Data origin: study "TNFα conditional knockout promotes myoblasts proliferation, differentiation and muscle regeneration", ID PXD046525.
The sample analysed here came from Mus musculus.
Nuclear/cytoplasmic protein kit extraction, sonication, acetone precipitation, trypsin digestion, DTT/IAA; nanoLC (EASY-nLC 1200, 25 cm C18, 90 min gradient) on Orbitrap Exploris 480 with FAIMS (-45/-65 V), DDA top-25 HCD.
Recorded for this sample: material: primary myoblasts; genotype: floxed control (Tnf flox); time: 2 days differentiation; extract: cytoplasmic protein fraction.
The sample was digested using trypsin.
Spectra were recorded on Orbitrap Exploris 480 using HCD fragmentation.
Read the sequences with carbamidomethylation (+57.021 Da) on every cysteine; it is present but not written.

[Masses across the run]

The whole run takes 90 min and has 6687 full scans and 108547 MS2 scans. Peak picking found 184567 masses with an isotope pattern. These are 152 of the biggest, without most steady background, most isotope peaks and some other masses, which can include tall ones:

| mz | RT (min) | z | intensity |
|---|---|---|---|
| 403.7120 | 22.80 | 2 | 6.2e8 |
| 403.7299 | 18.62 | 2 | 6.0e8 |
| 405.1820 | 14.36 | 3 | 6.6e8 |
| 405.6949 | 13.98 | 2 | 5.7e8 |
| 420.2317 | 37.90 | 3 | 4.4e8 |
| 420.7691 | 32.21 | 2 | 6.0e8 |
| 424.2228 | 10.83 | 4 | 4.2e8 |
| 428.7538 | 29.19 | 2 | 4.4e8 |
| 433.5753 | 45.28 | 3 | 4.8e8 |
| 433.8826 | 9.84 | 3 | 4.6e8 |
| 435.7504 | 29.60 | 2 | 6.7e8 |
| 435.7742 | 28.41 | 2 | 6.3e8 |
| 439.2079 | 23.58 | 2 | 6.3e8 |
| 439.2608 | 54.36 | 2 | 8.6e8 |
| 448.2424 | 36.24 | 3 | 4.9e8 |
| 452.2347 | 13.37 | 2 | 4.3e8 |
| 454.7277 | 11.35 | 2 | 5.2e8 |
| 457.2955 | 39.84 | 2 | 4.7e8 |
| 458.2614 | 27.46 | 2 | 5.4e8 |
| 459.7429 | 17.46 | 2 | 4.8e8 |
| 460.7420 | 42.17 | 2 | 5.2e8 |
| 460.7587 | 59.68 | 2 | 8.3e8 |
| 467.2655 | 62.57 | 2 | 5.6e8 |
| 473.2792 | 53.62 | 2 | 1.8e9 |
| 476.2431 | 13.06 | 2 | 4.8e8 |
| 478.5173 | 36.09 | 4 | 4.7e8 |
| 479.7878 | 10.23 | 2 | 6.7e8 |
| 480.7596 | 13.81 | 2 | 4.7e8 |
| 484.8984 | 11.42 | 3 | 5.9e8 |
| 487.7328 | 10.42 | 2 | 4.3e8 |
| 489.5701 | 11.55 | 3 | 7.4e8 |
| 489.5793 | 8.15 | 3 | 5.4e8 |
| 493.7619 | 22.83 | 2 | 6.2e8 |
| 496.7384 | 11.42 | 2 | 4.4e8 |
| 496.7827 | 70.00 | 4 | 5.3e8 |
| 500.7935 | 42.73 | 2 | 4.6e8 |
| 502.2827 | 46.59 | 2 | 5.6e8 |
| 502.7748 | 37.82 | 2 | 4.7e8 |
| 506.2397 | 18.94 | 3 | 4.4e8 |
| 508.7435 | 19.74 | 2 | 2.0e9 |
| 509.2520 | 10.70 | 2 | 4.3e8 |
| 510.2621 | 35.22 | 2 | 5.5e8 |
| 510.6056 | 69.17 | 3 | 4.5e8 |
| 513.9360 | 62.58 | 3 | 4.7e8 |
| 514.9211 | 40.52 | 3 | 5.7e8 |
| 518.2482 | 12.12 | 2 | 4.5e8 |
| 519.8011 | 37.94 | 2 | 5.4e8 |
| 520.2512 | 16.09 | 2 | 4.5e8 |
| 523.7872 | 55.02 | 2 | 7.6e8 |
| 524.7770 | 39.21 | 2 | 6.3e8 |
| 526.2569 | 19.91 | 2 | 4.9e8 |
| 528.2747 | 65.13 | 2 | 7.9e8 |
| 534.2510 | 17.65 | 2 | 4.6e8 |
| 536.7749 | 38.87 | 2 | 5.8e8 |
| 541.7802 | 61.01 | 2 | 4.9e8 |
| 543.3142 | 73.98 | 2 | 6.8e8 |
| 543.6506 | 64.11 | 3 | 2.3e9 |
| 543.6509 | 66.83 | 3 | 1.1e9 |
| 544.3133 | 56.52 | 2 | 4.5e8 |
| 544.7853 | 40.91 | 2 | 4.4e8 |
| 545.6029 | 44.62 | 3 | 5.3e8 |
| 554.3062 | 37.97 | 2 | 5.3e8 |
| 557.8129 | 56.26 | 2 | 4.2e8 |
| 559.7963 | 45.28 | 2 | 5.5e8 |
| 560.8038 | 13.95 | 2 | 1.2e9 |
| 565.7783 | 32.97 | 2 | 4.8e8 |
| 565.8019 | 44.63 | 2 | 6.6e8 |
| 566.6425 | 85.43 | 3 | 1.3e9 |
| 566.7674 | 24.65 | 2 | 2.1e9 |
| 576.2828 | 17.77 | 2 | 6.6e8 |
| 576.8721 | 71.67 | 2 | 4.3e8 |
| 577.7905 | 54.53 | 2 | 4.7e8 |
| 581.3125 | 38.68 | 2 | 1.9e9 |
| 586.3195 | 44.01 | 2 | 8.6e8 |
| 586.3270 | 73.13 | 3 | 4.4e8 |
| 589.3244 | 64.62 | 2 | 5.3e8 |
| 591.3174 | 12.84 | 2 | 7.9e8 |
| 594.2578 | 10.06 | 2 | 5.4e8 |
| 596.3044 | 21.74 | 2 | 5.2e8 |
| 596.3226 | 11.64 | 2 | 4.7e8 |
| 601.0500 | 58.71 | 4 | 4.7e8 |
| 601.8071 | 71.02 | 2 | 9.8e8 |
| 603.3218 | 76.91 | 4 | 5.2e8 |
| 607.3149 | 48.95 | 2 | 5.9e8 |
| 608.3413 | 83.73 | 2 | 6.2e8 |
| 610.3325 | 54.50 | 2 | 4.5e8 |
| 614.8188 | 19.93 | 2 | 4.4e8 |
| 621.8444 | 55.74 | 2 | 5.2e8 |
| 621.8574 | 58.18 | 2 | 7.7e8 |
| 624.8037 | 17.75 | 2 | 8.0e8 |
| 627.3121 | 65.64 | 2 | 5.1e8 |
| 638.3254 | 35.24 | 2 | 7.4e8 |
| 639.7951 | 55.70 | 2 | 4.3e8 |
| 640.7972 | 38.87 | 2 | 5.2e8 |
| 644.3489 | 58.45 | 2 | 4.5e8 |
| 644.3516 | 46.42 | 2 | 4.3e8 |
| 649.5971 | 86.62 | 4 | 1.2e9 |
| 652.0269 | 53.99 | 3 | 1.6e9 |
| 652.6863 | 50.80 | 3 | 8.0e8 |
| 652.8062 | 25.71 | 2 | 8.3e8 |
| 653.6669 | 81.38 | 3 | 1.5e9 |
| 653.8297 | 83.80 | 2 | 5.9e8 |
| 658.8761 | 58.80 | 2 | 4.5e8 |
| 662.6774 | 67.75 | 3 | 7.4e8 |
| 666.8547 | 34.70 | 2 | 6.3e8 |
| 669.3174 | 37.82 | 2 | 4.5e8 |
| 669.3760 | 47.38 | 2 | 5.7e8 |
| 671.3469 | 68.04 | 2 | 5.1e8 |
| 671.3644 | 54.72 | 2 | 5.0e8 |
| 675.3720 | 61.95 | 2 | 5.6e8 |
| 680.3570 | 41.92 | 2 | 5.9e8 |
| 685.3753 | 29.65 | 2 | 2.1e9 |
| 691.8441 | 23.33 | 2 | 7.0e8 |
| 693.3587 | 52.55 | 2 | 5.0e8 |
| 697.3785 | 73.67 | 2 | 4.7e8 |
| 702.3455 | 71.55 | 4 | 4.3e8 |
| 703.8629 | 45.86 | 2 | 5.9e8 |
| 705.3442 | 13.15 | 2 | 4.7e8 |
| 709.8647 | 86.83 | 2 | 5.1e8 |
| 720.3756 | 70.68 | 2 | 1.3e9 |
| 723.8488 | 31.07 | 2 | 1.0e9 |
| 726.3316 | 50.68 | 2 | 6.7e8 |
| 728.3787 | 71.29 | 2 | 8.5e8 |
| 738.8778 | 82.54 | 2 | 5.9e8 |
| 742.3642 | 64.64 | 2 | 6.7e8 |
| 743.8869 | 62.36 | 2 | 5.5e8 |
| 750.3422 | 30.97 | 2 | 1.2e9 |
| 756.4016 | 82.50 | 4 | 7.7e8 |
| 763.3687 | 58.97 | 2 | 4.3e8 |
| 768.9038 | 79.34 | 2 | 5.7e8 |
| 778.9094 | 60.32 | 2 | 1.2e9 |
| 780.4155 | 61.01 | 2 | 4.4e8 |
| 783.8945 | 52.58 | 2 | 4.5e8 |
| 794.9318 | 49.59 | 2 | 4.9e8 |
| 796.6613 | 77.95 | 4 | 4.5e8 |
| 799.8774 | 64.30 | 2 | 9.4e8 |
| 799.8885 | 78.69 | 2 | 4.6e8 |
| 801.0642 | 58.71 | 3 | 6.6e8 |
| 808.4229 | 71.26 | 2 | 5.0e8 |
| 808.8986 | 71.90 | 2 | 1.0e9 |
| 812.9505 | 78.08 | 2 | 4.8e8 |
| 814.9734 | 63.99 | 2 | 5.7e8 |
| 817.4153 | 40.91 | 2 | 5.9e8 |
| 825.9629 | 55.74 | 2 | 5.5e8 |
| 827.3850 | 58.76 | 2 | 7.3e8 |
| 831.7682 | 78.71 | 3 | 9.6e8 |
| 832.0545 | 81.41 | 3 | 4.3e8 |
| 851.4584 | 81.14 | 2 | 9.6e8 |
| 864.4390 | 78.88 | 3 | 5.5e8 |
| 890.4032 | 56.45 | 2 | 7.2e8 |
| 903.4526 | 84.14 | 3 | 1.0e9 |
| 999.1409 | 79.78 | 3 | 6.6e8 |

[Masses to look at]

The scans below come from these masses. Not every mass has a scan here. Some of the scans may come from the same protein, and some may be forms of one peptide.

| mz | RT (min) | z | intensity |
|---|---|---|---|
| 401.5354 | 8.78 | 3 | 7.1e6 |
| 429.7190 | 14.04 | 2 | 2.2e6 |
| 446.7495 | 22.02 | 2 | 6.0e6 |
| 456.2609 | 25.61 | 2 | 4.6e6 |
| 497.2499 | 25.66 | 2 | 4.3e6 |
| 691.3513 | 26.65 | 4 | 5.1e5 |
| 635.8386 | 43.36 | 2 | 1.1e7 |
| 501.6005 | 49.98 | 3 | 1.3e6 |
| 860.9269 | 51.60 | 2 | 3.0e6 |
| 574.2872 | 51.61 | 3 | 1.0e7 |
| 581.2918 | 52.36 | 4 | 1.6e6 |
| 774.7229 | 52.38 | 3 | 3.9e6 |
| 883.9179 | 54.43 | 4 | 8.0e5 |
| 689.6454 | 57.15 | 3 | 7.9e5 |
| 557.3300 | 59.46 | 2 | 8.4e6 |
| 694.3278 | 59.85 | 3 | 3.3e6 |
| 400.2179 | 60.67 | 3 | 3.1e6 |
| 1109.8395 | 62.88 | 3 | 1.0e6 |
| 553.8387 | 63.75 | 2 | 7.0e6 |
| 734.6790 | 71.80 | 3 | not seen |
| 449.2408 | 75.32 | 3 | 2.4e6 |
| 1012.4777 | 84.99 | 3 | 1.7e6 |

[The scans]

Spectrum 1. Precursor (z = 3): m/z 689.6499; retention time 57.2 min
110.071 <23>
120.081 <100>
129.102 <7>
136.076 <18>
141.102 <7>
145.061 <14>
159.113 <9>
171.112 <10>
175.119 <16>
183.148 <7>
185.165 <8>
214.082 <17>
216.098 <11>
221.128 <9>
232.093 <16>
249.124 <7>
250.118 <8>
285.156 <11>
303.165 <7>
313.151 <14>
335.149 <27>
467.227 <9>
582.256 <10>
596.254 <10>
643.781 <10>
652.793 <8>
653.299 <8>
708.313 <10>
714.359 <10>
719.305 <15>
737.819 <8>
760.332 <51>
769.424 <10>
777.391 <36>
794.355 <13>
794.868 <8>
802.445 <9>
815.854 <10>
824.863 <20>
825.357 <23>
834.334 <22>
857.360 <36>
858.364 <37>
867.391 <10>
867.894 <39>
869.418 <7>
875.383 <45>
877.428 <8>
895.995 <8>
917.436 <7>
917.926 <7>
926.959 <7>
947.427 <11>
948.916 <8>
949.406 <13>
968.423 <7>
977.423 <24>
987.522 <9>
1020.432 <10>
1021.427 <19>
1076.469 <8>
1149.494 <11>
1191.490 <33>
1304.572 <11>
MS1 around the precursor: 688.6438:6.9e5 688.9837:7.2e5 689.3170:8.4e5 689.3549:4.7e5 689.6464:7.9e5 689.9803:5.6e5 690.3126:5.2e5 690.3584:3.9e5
Annotation: H immonium at 110.071, F immonium at 120.081, Y immonium at 136.076, b2 at 171.112, y1 at 175.119, int SQ at 216.098, int FT-CO at 221.128, int FT at 249.124, y3 at 467.227, y4 at 582.256, y9^2 at 596.254, y10-H2O^2 at 643.781, y10^2 at 652.793, y10^2 M+1 at 653.299, y11-NH3^2 at 708.313, y5 at 719.305, y12^2 at 760.332, y13-H2O^2 at 815.854, y13^2 at 824.863, y13^2 M+1 at 825.357, y6 at 834.334, y14^2 at 875.383, y7 at 947.427, y15^2 at 948.916, y16-H2O^2 at 968.423, y16^2 at 977.423, y8 at 1076.469, y9 at 1191.490, y10 at 1304.572
Proposed peptide: LGFTESQIDEIDHDYER (99%)

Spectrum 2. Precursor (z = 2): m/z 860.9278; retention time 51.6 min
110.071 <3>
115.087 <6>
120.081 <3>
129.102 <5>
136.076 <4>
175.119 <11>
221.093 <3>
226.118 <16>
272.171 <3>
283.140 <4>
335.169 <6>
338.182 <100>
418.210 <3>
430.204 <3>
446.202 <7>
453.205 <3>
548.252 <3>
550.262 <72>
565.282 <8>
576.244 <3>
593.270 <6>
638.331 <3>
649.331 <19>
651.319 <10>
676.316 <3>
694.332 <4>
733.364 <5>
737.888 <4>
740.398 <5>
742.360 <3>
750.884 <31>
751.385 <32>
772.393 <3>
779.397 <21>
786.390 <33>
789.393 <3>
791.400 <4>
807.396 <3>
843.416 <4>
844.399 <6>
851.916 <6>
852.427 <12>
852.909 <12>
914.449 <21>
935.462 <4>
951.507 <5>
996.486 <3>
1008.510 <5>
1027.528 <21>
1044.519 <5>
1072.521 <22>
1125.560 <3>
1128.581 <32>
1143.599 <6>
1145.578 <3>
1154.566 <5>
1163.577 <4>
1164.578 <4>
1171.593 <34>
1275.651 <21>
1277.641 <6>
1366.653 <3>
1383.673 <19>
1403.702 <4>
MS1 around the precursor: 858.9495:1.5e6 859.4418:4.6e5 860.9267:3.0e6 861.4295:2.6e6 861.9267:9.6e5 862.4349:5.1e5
Annotation: H immonium at 110.071, F immonium at 120.081, Y immonium at 136.076, y1 at 175.119, b2 at 221.093, int PQ at 226.118, int GPQ at 283.140, y2 at 338.182, a4 at 418.210, b4 at 446.202, y3 at 453.205, y4 at 550.262, b5-NH3 at 576.244, b5 at 593.270, y10^2 at 638.331, y5 at 649.331, b6-H2O at 676.316, y12-NH3^2 at 742.360, y12^2 at 750.884, y12^2 M+1 at 751.385, y13^2 at 779.397, y6 at 786.390, b7-H2O at 789.393, b7 at 807.396, parent-H2O^2 at 851.916, y7 at 914.449, b8 at 935.462, y8 at 1027.528, b9 at 1072.521, y9 at 1128.581, a10 at 1143.599, b10-NH3 at 1154.566, b10 at 1171.593, y10 at 1275.651, b12-NH3 at 1366.653, b12 at 1383.673, y11 at 1403.702
Proposed peptide: YGPQFTLQHVPDYR (99%)

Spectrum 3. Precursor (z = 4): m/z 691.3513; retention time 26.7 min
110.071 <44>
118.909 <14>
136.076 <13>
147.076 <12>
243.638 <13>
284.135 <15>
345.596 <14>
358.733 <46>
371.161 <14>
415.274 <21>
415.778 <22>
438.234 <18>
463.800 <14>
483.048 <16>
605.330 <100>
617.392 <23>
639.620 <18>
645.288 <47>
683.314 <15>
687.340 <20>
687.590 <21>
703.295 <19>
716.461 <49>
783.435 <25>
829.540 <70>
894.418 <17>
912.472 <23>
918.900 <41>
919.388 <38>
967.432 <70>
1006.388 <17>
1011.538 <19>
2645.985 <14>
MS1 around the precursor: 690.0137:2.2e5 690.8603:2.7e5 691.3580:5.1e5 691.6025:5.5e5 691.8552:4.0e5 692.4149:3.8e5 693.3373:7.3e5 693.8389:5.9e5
Annotation: H immonium at 110.071, y1 at 147.076, y2 at 284.135, b6^2 at 358.733, b7^2 at 415.274, b7^2 M+1 at 415.778, int PPKD at 438.234, b8^2 at 463.800, b5 at 617.392, y19^3 at 645.288, b6 at 716.461, b7 at 829.540, y18^2 at 918.900, y19^2 at 967.432, y9 at 1006.388
Proposed peptide: HRPLIVLPPKDPAHGGASSEMSSNHQ (90%)

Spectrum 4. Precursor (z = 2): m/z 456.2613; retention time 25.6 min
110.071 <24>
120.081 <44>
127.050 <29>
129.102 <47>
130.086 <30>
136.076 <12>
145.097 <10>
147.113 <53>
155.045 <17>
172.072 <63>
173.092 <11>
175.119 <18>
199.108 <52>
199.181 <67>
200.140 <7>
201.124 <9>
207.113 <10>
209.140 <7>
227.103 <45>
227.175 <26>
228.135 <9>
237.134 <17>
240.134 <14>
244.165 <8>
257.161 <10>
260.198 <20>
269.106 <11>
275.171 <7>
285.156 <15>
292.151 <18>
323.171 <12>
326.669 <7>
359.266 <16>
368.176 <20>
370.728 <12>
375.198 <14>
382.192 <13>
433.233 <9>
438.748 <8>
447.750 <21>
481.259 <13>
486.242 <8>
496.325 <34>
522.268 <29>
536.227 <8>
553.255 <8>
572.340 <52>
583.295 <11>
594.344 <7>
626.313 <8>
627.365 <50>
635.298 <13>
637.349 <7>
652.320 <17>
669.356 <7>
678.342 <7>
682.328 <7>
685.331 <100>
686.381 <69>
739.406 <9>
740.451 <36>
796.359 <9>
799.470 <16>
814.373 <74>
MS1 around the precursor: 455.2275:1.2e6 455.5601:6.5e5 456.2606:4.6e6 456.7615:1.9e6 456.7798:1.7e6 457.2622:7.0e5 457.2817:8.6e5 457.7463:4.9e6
Annotation: H immonium at 110.071, y1-H2O at 129.102, y1-NH3 at 130.086, y1 at 147.113, b2-NH3 at 155.045, b2 at 172.072, a3 at 257.161, y2 at 260.198, b3 at 285.156, b6^2 at 326.669, y3 at 359.266, int MHV at 368.176, y6^2 at 370.728, int LMH at 382.192, parent-NH3^2 at 447.750, int LMHV at 481.259, y4 at 496.325, b5-NH3 at 536.227, b5 at 553.255, y5 at 627.365, b6-NH3 at 635.298, b6 at 652.320, y6 at 740.451
Proposed peptide: GNLMHVLK (99%)

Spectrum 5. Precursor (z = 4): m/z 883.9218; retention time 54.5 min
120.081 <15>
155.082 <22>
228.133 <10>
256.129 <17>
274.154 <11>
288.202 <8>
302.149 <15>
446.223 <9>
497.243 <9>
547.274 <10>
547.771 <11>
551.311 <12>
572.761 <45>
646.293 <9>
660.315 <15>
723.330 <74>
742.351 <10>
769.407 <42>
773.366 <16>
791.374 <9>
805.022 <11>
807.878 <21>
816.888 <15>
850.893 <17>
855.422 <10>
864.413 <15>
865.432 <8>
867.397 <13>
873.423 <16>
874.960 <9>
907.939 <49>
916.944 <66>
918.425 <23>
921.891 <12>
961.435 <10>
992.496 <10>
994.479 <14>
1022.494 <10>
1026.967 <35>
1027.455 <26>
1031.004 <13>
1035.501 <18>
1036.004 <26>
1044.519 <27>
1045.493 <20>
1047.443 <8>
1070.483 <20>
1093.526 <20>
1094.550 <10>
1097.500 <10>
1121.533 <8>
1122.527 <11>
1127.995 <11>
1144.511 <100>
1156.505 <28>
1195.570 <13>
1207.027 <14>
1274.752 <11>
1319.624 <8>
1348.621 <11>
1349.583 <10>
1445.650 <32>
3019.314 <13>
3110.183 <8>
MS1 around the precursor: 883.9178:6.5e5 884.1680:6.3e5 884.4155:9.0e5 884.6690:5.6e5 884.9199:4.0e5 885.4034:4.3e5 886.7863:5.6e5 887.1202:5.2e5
Annotation: F immonium at 120.081, int PG at 155.082, int PAS at 256.129, y2 at 288.202, int PGF at 302.149, b11^2 at 547.274, b11^2 M+1 at 547.771, y9^2 at 572.761, y10^2 at 646.293, b13^2 at 660.315, y12^2 at 723.330, b8 at 742.351, b15^2 at 773.366, b16-H2O^2 at 807.878, b16^2 at 816.888, y15^2 at 850.893, b9 at 855.422, b17-H2O^2 at 864.413, b17^2 at 873.423, b18-H2O^2 at 907.939, b18^2 at 916.944, y7 at 918.425, b10 at 992.496, y18^2 at 994.479, b21-H2O^2 at 1035.501, b21-NH3^2 at 1036.004, b21^2 at 1044.519, y8 at 1047.443, b11 at 1093.526, b23^2 at 1121.533, y9 at 1144.511, b13 at 1319.624, y11 at 1348.621, y12 at 1445.650
Proposed peptide: RPASGADSLHTPEPESLSPGTPGFPEQEEDELR (99%)

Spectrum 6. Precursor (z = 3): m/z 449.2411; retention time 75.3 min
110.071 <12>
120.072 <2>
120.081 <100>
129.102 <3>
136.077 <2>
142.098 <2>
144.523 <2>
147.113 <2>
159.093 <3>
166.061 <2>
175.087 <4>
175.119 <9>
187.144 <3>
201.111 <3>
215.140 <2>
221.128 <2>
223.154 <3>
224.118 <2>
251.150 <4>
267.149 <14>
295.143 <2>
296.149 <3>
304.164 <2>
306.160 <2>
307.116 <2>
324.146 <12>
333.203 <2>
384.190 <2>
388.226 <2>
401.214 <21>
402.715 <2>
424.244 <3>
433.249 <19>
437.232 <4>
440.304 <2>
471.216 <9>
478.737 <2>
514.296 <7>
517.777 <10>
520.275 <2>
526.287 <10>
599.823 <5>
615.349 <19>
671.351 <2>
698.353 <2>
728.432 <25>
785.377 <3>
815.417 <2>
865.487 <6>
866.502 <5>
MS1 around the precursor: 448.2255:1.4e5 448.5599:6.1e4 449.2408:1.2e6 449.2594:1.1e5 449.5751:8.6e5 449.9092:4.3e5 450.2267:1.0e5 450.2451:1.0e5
Annotation: H immonium at 110.071, F immonium at 120.081, W immonium at 159.093, y1 at 175.119, int LT-CO at 187.144, y3^2 at 201.111, int LT at 215.140, int HL-CO at 223.154, int HL at 251.150, a2 at 267.149, b2 at 295.143, int WH-CO at 296.149, y2 at 304.164, int WH at 324.146, y3-NH3 at 384.190, y3 at 401.214, y7-H2O^2 at 424.244, y7^2 at 433.249, int WHL at 437.232, int FWH at 471.216, y4 at 514.296, y8-NH3^2 at 517.777, y8^2 at 526.287, y9^2 at 599.823, y5 at 615.349, y6 at 728.432, y7 at 865.487
Proposed peptide: FFWHLTLPER (99%)

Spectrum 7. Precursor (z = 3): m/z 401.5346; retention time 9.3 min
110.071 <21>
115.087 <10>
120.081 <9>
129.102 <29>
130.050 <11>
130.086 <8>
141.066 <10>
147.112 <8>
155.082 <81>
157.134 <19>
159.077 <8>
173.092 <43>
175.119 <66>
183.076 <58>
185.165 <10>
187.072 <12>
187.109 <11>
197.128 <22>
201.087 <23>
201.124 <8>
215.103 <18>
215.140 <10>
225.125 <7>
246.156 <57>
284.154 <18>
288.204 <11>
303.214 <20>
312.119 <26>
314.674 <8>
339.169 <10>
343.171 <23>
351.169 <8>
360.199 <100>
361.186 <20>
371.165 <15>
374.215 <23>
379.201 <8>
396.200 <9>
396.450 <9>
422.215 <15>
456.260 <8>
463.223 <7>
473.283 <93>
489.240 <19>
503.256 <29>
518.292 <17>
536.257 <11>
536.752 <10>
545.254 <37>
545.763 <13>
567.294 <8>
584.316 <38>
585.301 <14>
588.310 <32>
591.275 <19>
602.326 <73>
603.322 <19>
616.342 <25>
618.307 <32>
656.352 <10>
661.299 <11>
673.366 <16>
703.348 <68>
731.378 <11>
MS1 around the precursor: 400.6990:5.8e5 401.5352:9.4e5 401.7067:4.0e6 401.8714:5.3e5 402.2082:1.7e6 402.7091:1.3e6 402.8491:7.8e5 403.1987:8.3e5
Annotation: nothing assigned
Proposed peptide: not identified

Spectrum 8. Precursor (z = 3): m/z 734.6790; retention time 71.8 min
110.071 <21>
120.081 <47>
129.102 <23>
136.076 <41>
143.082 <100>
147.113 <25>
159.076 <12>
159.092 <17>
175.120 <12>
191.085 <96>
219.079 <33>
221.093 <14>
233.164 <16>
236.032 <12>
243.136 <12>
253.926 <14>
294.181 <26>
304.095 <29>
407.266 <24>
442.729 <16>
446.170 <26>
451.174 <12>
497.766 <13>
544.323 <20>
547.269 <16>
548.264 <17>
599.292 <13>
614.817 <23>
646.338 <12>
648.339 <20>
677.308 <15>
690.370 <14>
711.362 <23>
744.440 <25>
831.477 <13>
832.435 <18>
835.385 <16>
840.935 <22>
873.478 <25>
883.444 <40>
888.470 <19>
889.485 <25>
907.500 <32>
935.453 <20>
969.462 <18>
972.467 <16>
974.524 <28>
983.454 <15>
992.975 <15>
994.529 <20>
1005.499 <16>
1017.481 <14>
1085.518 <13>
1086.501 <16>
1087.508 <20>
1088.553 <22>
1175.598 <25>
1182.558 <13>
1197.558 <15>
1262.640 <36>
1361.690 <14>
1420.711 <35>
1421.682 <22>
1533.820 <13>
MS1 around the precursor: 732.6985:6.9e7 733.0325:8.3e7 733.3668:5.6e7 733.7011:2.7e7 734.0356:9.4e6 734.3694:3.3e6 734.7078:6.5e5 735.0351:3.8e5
Annotation: H immonium at 110.071, F immonium at 120.081, y1-H2O at 129.102, y1 at 147.113, a2 at 191.085, b2 at 219.079, y2 at 294.181, int MDG at 304.095, y3 at 407.266, y4 at 544.323, y6 at 744.440, y15-NH3^2 at 832.435, y15^2 at 840.935, y7 at 873.478, y8 at 974.524, y18-H2O^2 at 983.454, y9 at 1088.553, y10 at 1175.598, y11 at 1262.640, y13 at 1420.711, y14 at 1533.820
Proposed peptide: SMDGMFLSASSNTETVHIFK (99%)

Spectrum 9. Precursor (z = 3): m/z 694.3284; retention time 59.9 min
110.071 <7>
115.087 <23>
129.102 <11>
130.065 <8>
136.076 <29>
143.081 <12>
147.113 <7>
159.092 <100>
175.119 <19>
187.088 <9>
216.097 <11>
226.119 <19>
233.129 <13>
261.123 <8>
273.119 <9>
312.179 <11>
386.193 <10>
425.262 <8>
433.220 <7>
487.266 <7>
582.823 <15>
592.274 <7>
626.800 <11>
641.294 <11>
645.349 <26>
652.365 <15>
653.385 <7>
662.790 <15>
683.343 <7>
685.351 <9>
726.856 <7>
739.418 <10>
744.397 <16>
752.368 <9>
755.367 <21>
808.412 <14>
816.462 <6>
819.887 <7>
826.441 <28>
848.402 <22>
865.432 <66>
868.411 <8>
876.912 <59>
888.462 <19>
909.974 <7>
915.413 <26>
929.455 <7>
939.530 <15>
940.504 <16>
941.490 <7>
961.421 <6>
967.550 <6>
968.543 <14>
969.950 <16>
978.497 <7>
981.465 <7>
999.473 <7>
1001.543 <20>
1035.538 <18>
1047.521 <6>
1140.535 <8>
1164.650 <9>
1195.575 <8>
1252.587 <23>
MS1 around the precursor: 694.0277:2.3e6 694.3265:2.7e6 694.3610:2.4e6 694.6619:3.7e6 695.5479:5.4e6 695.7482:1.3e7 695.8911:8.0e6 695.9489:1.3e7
Annotation: H immonium at 110.071, a2 at 115.087, Y immonium at 136.076, b2 at 143.081, W immonium at 159.092, y1 at 175.119, y2 at 312.179, y3 at 425.262, y7^2 at 433.220, y11^2 at 626.800, y5 at 645.349, y12^2 at 683.343, y13^2 at 726.856, y14^2 at 755.367, y6 at 808.412, y15^2 at 819.887, y16^2 at 848.402, y7 at 865.432, y17^2 at 876.912, y18^2 at 969.950, y9 at 1035.538, y10 at 1195.575, y11 at 1252.587
Proposed peptide: AAWGGEGSLGCGIGYGYLHR (99%)

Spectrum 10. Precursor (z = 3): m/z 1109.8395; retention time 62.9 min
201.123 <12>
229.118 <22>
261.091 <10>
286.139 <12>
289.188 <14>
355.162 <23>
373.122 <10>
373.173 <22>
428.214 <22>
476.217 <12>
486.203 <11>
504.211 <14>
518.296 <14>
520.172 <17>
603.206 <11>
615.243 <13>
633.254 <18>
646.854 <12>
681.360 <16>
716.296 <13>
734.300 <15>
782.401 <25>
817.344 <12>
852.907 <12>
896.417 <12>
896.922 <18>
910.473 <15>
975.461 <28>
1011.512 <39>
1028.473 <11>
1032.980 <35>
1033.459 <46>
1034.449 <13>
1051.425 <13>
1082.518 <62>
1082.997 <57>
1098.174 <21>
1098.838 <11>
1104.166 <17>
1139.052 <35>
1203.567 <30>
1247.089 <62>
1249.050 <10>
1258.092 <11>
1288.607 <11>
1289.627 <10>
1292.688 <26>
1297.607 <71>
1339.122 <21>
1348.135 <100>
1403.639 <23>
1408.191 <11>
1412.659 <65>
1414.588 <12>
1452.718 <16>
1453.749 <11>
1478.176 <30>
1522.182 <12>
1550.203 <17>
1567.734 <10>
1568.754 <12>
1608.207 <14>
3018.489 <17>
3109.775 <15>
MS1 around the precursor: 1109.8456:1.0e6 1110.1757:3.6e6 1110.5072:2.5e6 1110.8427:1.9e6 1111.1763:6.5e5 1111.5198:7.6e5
Annotation: a2 at 201.123, b2 at 229.118, int ME at 261.091, b3 at 286.139, y3 at 289.188, b4-H2O at 355.162, int DCP at 373.122, b4 at 373.173, a5 at 476.217, b5-H2O at 486.203, b5 at 504.211, y6 at 518.296, b6-H2O at 615.243, b6 at 633.254, y13^2 at 646.854, y7 at 681.360, b7-H2O at 716.296, b7 at 734.300, y8 at 782.401, b8-H2O at 817.344, y16^2 at 852.907, y17^2 at 896.417, y17^2 M+1 at 896.922, y9 at 910.473, y19^2 at 975.461, y10 at 1011.512, y20^2 at 1032.980, b10 at 1051.425, y21^2 at 1082.518, parent-NH3^3 at 1104.166, y22^2 at 1139.052, y23^2 at 1203.567, y24^2 at 1247.089, y25-H2O^2 at 1288.607, y13 at 1292.688, y25^2 at 1297.607, y26-H2O^2 at 1339.122, y26^2 at 1348.135, y27-H2O^2 at 1403.639, y27^2 at 1412.659, y14 at 1452.718, y28^2 at 1478.176, y30^2 at 1550.203, y15 at 1567.734
Proposed peptide: LDGSMETTSEIVDSASHDCPLATQTYGTAAAK (99%)

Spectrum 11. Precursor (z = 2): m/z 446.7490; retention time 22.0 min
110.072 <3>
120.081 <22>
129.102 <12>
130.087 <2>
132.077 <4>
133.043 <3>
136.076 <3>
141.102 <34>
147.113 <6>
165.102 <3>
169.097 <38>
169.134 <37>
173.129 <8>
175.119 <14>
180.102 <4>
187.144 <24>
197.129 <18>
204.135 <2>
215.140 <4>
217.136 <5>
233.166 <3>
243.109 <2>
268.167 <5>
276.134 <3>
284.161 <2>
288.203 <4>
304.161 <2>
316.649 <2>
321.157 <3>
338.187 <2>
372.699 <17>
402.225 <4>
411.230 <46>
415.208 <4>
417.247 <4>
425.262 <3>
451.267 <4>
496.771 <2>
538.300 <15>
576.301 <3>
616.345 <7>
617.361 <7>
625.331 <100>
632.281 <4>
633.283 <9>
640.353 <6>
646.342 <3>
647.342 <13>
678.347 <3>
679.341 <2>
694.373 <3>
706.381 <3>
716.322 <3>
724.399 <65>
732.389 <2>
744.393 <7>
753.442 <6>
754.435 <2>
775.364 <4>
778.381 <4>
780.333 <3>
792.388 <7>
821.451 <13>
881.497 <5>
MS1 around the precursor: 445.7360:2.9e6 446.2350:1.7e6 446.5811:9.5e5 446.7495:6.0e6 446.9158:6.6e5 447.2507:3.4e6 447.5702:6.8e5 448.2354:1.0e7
Annotation: Y immonium at 136.076, a2 at 141.102, b2 at 169.097, int PV-CO at 169.134, y1 at 175.119, int PV at 197.129, b3 at 268.167, int PVS at 284.161, y5-H2O^2 at 304.161, y2-NH3 at 321.157, y2 at 338.187, y7-H2O^2 at 402.225, y7^2 at 411.230, y3 at 451.267, y4 at 538.300, y5 at 625.331, int PVSSLY at 647.342, y6 at 724.399, y7 at 821.451
Proposed peptide: APVSSLYR (99%)
Likely also present: TLNQQLTNHIR [z=3] - b2 at 215.140, y2 at 288.203, y3 at 425.262, y5 at 640.353, y6 at 753.442, y7 at 881.497

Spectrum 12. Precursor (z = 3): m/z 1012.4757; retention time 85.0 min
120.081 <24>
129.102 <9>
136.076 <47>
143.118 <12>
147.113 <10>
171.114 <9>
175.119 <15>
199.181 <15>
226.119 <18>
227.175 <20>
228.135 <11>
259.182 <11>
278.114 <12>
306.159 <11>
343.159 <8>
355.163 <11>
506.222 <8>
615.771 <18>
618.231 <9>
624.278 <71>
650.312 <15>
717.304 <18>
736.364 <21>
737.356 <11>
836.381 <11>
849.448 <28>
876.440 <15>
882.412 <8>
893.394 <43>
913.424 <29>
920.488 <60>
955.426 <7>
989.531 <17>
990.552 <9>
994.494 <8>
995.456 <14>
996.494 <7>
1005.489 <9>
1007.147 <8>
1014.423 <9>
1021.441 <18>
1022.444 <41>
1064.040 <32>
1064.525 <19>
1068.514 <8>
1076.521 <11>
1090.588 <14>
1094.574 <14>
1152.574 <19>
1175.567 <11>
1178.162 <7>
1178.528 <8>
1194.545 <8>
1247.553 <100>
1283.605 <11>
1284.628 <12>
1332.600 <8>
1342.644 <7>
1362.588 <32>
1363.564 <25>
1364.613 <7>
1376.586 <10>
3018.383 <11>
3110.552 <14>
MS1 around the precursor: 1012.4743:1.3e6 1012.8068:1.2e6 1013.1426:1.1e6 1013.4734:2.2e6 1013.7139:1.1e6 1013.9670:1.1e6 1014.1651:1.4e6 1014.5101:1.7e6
Annotation: Y immonium at 136.076, y1 at 175.119, a2 at 199.181, int PQ at 226.119, b2 at 227.175, int NL at 228.135, int YN at 278.114, y2 at 306.159, int NLD at 343.159, int PQE at 355.163, int YNLD at 506.222, y11-NH3^2 at 615.771, y11^2 at 624.278, y5 at 650.312, y7 at 836.381, b9 at 876.440, y8 at 893.394, b10 at 989.531, y9 at 1022.444, y11 at 1247.553, y12 at 1362.588
Proposed peptide: LLVGASDGYLYMYNLDPQEGGECALMR (90%)

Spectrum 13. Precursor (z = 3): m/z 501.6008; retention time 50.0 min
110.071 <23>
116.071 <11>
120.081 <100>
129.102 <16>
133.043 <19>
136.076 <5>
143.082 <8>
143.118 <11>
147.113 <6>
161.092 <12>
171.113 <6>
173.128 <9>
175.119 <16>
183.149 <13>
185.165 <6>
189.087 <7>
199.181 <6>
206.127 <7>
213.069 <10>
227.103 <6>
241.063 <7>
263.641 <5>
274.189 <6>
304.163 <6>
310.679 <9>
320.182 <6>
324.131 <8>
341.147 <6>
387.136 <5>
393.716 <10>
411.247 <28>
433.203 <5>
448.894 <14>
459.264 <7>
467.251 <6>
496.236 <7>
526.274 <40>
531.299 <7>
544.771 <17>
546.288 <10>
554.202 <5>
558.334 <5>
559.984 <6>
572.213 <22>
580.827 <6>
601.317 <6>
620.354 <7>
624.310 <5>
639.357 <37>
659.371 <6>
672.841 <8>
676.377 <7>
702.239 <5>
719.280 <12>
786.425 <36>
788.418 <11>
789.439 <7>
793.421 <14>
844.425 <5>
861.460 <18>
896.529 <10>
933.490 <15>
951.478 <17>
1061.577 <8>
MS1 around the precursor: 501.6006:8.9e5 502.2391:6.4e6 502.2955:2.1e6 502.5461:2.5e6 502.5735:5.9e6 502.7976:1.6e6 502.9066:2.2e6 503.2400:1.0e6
Annotation: H immonium at 110.071, Y immonium at 136.076, a2 at 161.092, y1 at 175.119, b2 at 189.087, y2 at 304.163, y3 at 433.203, y8^2 at 544.771, y4 at 546.288, y9^2 at 601.317, y5 at 659.371, y6 at 788.418, b7 at 844.425, y7 at 951.478
Proposed peptide: STIIHYEILEER (99%)

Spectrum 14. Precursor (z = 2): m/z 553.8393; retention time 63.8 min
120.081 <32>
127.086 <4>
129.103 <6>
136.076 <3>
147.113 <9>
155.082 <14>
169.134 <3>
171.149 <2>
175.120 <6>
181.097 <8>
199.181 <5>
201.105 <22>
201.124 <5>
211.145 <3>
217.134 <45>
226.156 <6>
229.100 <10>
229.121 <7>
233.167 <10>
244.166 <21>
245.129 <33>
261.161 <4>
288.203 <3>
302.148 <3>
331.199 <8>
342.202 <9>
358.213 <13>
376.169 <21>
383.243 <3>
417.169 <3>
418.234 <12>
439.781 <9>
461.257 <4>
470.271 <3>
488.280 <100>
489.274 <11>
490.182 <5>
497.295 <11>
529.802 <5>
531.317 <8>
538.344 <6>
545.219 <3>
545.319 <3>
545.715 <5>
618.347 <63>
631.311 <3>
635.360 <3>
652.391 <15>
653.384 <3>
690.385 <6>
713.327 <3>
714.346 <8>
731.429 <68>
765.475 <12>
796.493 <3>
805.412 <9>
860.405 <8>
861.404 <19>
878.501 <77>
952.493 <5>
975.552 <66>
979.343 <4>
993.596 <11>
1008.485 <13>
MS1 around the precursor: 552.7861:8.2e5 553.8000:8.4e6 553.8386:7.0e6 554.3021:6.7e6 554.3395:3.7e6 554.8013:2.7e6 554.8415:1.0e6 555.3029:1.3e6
Annotation: y1 at 175.120, a2 at 201.124, b2 at 229.121, y4-NH3^2 at 261.161, y2 at 288.203, b3 at 342.202, y6^2 at 383.243, y7^2 at 439.781, y8^2 at 497.295, y4 at 538.344, parent-NH3^2 at 545.319, y5-NH3 at 635.360, y5 at 652.391, y6 at 765.475, y8 at 993.596
Proposed peptide: IDLLNHLIR (90%)
Likely also present: MPFLSISSPK [z=2] - y1 at 147.113, b2 at 229.100, y2 at 244.166, y3 at 331.199, b3 at 376.169, y4 at 418.234, y5 at 531.317, y6 at 618.347, y7 at 731.429, y8 at 878.501, y9 at 975.552

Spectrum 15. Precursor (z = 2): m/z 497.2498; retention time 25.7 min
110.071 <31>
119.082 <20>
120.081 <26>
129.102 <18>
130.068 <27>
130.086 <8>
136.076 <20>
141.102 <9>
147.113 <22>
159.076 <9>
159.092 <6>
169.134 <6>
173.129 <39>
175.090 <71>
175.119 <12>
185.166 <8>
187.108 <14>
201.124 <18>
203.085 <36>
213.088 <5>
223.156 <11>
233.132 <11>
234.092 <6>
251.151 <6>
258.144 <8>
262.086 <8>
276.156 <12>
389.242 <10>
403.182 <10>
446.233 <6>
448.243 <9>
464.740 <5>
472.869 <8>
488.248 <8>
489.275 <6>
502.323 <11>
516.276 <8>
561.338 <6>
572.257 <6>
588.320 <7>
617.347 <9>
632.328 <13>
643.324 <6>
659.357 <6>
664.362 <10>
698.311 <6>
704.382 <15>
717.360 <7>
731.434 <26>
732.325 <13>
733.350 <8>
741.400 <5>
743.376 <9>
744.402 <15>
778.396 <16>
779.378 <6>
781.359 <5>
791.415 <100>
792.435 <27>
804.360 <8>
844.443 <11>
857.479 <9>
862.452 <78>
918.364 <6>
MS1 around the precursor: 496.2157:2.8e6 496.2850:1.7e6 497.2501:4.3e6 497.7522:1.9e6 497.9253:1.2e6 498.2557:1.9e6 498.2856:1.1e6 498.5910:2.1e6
Annotation: y1-H2O at 129.102, y1-NH3 at 130.086, y1 at 147.113, int AS at 159.076, a2 at 175.090, b2 at 203.085, y2-H2O at 258.144, y2 at 276.156, y3 at 389.242, int SSDL at 403.182, parent-H2O^2 at 488.248, y4 at 502.323, y5 at 617.347, y6 at 704.382, y7 at 791.415, y8-H2O at 844.443, y8 at 862.452
Proposed peptide: MASSDLLEK (99%)

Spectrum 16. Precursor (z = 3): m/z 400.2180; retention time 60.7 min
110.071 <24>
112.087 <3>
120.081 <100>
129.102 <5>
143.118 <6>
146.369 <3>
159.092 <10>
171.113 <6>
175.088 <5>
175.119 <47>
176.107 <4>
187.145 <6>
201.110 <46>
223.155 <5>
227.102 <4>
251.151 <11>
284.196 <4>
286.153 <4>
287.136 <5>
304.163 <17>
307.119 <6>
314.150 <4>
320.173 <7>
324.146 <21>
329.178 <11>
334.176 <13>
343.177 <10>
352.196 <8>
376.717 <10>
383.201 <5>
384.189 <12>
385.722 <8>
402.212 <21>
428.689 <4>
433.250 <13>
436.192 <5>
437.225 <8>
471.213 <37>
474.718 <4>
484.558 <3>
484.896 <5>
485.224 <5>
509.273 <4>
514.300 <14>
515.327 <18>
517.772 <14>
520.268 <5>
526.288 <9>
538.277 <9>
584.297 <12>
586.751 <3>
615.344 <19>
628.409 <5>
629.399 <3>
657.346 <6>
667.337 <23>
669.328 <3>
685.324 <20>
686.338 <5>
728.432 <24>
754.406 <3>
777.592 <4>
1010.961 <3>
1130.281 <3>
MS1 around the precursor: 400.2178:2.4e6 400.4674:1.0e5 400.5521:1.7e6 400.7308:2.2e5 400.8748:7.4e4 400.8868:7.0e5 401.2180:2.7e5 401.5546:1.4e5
Compared with scan 6, the neutral mass is about 147.07 Da lighter. The peaks in common include that scan's y1, y2, y3^2, y4, y5, y6, y7^2 and y8^2.
Annotation: H immonium at 110.071, R-NH3 immonium at 112.087, F immonium at 120.081, W immonium at 159.092, y1 at 175.119, y3^2 at 201.110, int HL-CO at 223.155, b3-H2O^2 at 227.102, int HL at 251.151, y2-H2O at 286.153, y2-NH3 at 287.136, y2 at 304.163, int WH at 324.146, b5-H2O^2 at 334.176, b5^2 at 343.177, int HLT at 352.196, y3-H2O at 383.201, y3-NH3 at 384.189, y7^2 at 433.250, b3 at 471.213, y4 at 514.300, y8-NH3^2 at 517.772, y8^2 at 526.288, int WHLT at 538.277, b4 at 584.297, y5 at 615.344, b5-H2O at 667.337, y6 at 728.432
Proposed peptide: FWHLTLPER (99%)

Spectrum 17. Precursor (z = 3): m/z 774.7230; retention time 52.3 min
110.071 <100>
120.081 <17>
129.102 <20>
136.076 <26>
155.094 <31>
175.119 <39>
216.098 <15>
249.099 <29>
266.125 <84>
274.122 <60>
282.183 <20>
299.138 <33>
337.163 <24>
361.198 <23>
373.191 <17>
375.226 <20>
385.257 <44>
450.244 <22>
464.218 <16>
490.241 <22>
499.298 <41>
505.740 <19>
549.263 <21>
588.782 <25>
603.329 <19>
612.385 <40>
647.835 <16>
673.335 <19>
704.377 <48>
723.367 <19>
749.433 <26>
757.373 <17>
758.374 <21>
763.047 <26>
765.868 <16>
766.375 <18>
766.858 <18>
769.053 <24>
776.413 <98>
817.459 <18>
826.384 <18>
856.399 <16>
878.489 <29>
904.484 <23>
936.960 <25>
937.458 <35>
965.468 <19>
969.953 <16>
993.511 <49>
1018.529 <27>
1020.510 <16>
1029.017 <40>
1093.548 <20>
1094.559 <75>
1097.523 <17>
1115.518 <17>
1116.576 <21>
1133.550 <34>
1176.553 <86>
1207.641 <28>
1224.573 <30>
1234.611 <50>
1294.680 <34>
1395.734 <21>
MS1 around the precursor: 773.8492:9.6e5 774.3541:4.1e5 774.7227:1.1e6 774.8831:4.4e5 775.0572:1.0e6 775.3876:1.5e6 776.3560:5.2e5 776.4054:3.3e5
Annotation: H immonium at 110.071, F immonium at 120.081, y1 at 175.119, int NT at 216.098, b2-NH3 at 249.099, b2 at 266.125, b3 at 337.163, y6^2 at 375.226, y3 at 385.257, b4 at 450.244, b8^2 at 464.218, y4 at 499.298, b9-H2O^2 at 505.740, b10-H2O^2 at 549.263, y5 at 612.385, y11^2 at 647.835, y6 at 749.433, parent-NH3^3 at 769.053, b7 at 826.384, y7 at 878.489, y16^2 at 936.960, y16^2 M+1 at 937.458, y8 at 993.511, y18-NH3^2 at 1020.510, y18^2 at 1029.017, y9 at 1094.559, b10 at 1115.518, y10 at 1207.641, y11 at 1294.680, y12 at 1395.734
Proposed peptide: HQAIFDNTTSLTDEHLNPIR (99%)

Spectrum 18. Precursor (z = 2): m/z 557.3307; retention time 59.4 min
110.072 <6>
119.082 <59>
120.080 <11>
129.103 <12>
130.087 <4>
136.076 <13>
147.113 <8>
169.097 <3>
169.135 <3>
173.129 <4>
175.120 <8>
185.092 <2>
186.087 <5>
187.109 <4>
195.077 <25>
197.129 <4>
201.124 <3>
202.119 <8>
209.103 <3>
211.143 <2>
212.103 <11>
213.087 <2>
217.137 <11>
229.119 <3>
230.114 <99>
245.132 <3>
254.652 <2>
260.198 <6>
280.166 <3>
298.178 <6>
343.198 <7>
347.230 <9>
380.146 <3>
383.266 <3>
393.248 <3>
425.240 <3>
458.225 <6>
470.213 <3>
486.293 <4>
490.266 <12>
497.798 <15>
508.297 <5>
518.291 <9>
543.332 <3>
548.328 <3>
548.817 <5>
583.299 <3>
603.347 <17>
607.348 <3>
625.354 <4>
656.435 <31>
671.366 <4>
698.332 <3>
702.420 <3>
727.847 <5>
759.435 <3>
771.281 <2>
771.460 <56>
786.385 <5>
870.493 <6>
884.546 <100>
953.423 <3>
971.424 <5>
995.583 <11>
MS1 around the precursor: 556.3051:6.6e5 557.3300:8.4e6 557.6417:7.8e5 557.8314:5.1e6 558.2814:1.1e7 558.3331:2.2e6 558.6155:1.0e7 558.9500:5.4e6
Annotation: y1-H2O at 129.103, y1-NH3 at 130.087, y1 at 147.113, int VP-CO at 169.135, int LS-CO at 173.129, int VP at 197.129, int LS at 201.124, a2 at 202.119, int PL at 211.143, b2-H2O at 212.103, b2-NH3 at 213.087, int ID at 229.119, b2 at 230.114, y2 at 260.198, int PLS-H2O at 280.166, int PLS at 298.178, b3 at 343.198, y3 at 347.230, int IDVP at 425.240, b4 at 458.225, y9-H2O^2 at 497.798, parent-H2O^2 at 548.328, parent-NH3^2 at 548.817, y6 at 656.435, y7 at 771.460, y8 at 884.546, y9-NH3 at 995.583
Proposed peptide: TQIDVPLSLK (99%)
Likely also present: AHFNLDESGVLSLDR [z=3] - y1 at 175.120, b2 at 209.103, b4 at 470.213, y4 at 490.266, b5 at 583.299, y5 at 603.347, b6 at 698.332, y6 at 702.420, y7 at 759.435, b9 at 971.424

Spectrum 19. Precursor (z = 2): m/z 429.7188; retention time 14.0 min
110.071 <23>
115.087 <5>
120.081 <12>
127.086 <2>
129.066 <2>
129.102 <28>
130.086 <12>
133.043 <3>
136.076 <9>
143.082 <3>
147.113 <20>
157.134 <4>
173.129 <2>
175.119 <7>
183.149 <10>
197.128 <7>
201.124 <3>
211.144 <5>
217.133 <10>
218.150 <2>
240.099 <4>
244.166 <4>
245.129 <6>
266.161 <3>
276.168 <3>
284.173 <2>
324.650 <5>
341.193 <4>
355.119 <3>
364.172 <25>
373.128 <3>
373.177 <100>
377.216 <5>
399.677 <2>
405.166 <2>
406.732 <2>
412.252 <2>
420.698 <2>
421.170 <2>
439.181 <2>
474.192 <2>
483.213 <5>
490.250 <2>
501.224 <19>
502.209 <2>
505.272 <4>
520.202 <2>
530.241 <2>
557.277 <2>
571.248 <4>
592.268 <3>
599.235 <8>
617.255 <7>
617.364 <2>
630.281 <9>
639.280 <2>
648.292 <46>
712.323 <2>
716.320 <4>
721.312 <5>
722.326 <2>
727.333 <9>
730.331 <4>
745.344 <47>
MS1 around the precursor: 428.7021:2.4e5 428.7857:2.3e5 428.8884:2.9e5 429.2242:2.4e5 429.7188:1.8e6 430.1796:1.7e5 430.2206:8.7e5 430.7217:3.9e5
Annotation: H immonium at 110.071, F immonium at 120.081, y1-H2O at 129.102, y1-NH3 at 130.086, C(cam) immonium at 133.043, y1 at 147.113, a2 at 183.149, b2 at 211.144, int PF-CO at 217.133, int PF at 245.129, y2-H2O at 266.161, y2 at 284.173, y5^2 at 324.650, y3 at 341.193, int CGH at 355.119, y6^2 at 373.177, y4-H2O at 483.213, y4 at 501.224, y5 at 648.292, b6 at 712.323, y6 at 745.344
Proposed peptide: LPFCGHK (99%)

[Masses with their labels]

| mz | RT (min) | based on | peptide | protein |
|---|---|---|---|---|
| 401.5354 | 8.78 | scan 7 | no label | - |
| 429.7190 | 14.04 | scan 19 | LPFCGHK | Wipi2 |
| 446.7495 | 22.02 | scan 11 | APVSSLYR | Pcdhgc3 |
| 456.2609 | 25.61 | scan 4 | GNLMHVLK | Ripk1 |
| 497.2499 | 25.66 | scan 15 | MASSDLLEK | Ripk1 |
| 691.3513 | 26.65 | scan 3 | HRPLIVLPPKDPAHGGASSEMSSNHQ | Igf2 |
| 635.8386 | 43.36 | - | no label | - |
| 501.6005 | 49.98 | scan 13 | STIIHYEILEER | Pcdhgc3 |
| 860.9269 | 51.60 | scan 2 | YGPQFTLQHVPDYR | Pcdhgc3 |
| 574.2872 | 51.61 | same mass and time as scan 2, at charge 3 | YGPQFTLQHVPDYR | Pcdhgc3 |
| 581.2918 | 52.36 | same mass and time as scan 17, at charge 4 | HQAIFDNTTSLTDEHLNPIR | Ripk1 |
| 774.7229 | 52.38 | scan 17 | HQAIFDNTTSLTDEHLNPIR | Ripk1 |
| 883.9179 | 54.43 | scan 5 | RPASGADSLHTPEPESLSPGTPGFPEQEEDELR | Slc4a2 |
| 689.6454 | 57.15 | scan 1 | LGFTESQIDEIDHDYER | Ripk1 |
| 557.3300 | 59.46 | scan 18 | TQIDVPLSLK | Ripk1 |
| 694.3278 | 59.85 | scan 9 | AAWGGEGSLGCGIGYGYLHR | Gorasp1 |
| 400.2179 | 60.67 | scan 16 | FWHLTLPER | Casp6 |
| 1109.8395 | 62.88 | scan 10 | LDGSMETTSEIVDSASHDCPLATQTYGTAAAK | Wipi2 |
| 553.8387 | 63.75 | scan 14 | IDLLNHLIR | Ripk1 |
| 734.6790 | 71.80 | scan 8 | SMDGMFLSASSNTETVHIFK | Wipi2 |
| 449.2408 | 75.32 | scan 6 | FFWHLTLPER | Casp6 |
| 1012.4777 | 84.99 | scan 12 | LLVGASDGYLYMYNLDPQEGGECALMR | Wipi2 |

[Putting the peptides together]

- Scans 1, 4, 14, 15, 17 and 18: 6 peptides of Receptor-interacting serine/threonine-protein kinase 1 (Ripk1, Q60855). These scans cover residues 12-20, 98-115, 557-576, 590-606 and 644-652 of its 656 residues.
- Scans 2, 11 and 13: 3 peptides of Protocadherin gamma-C3 (Pcdhgc3, Q91XX1). These scans cover residues 30-41, 729-736 and 881-894 of its 934 residues.
- Scans 6 and 16: 2 peptides of Caspase-6 (Casp6, O08738). These scans cover residues 38-47 of its 276 residues.
- Scans 8, 10, 12 and 19: 4 peptides of WD repeat domain phosphoinositide-interacting protein 2 (Wipi2, Q80W47). These scans cover residues 239-258, 307-313, 327-353 and 357-388 of its 445 residues.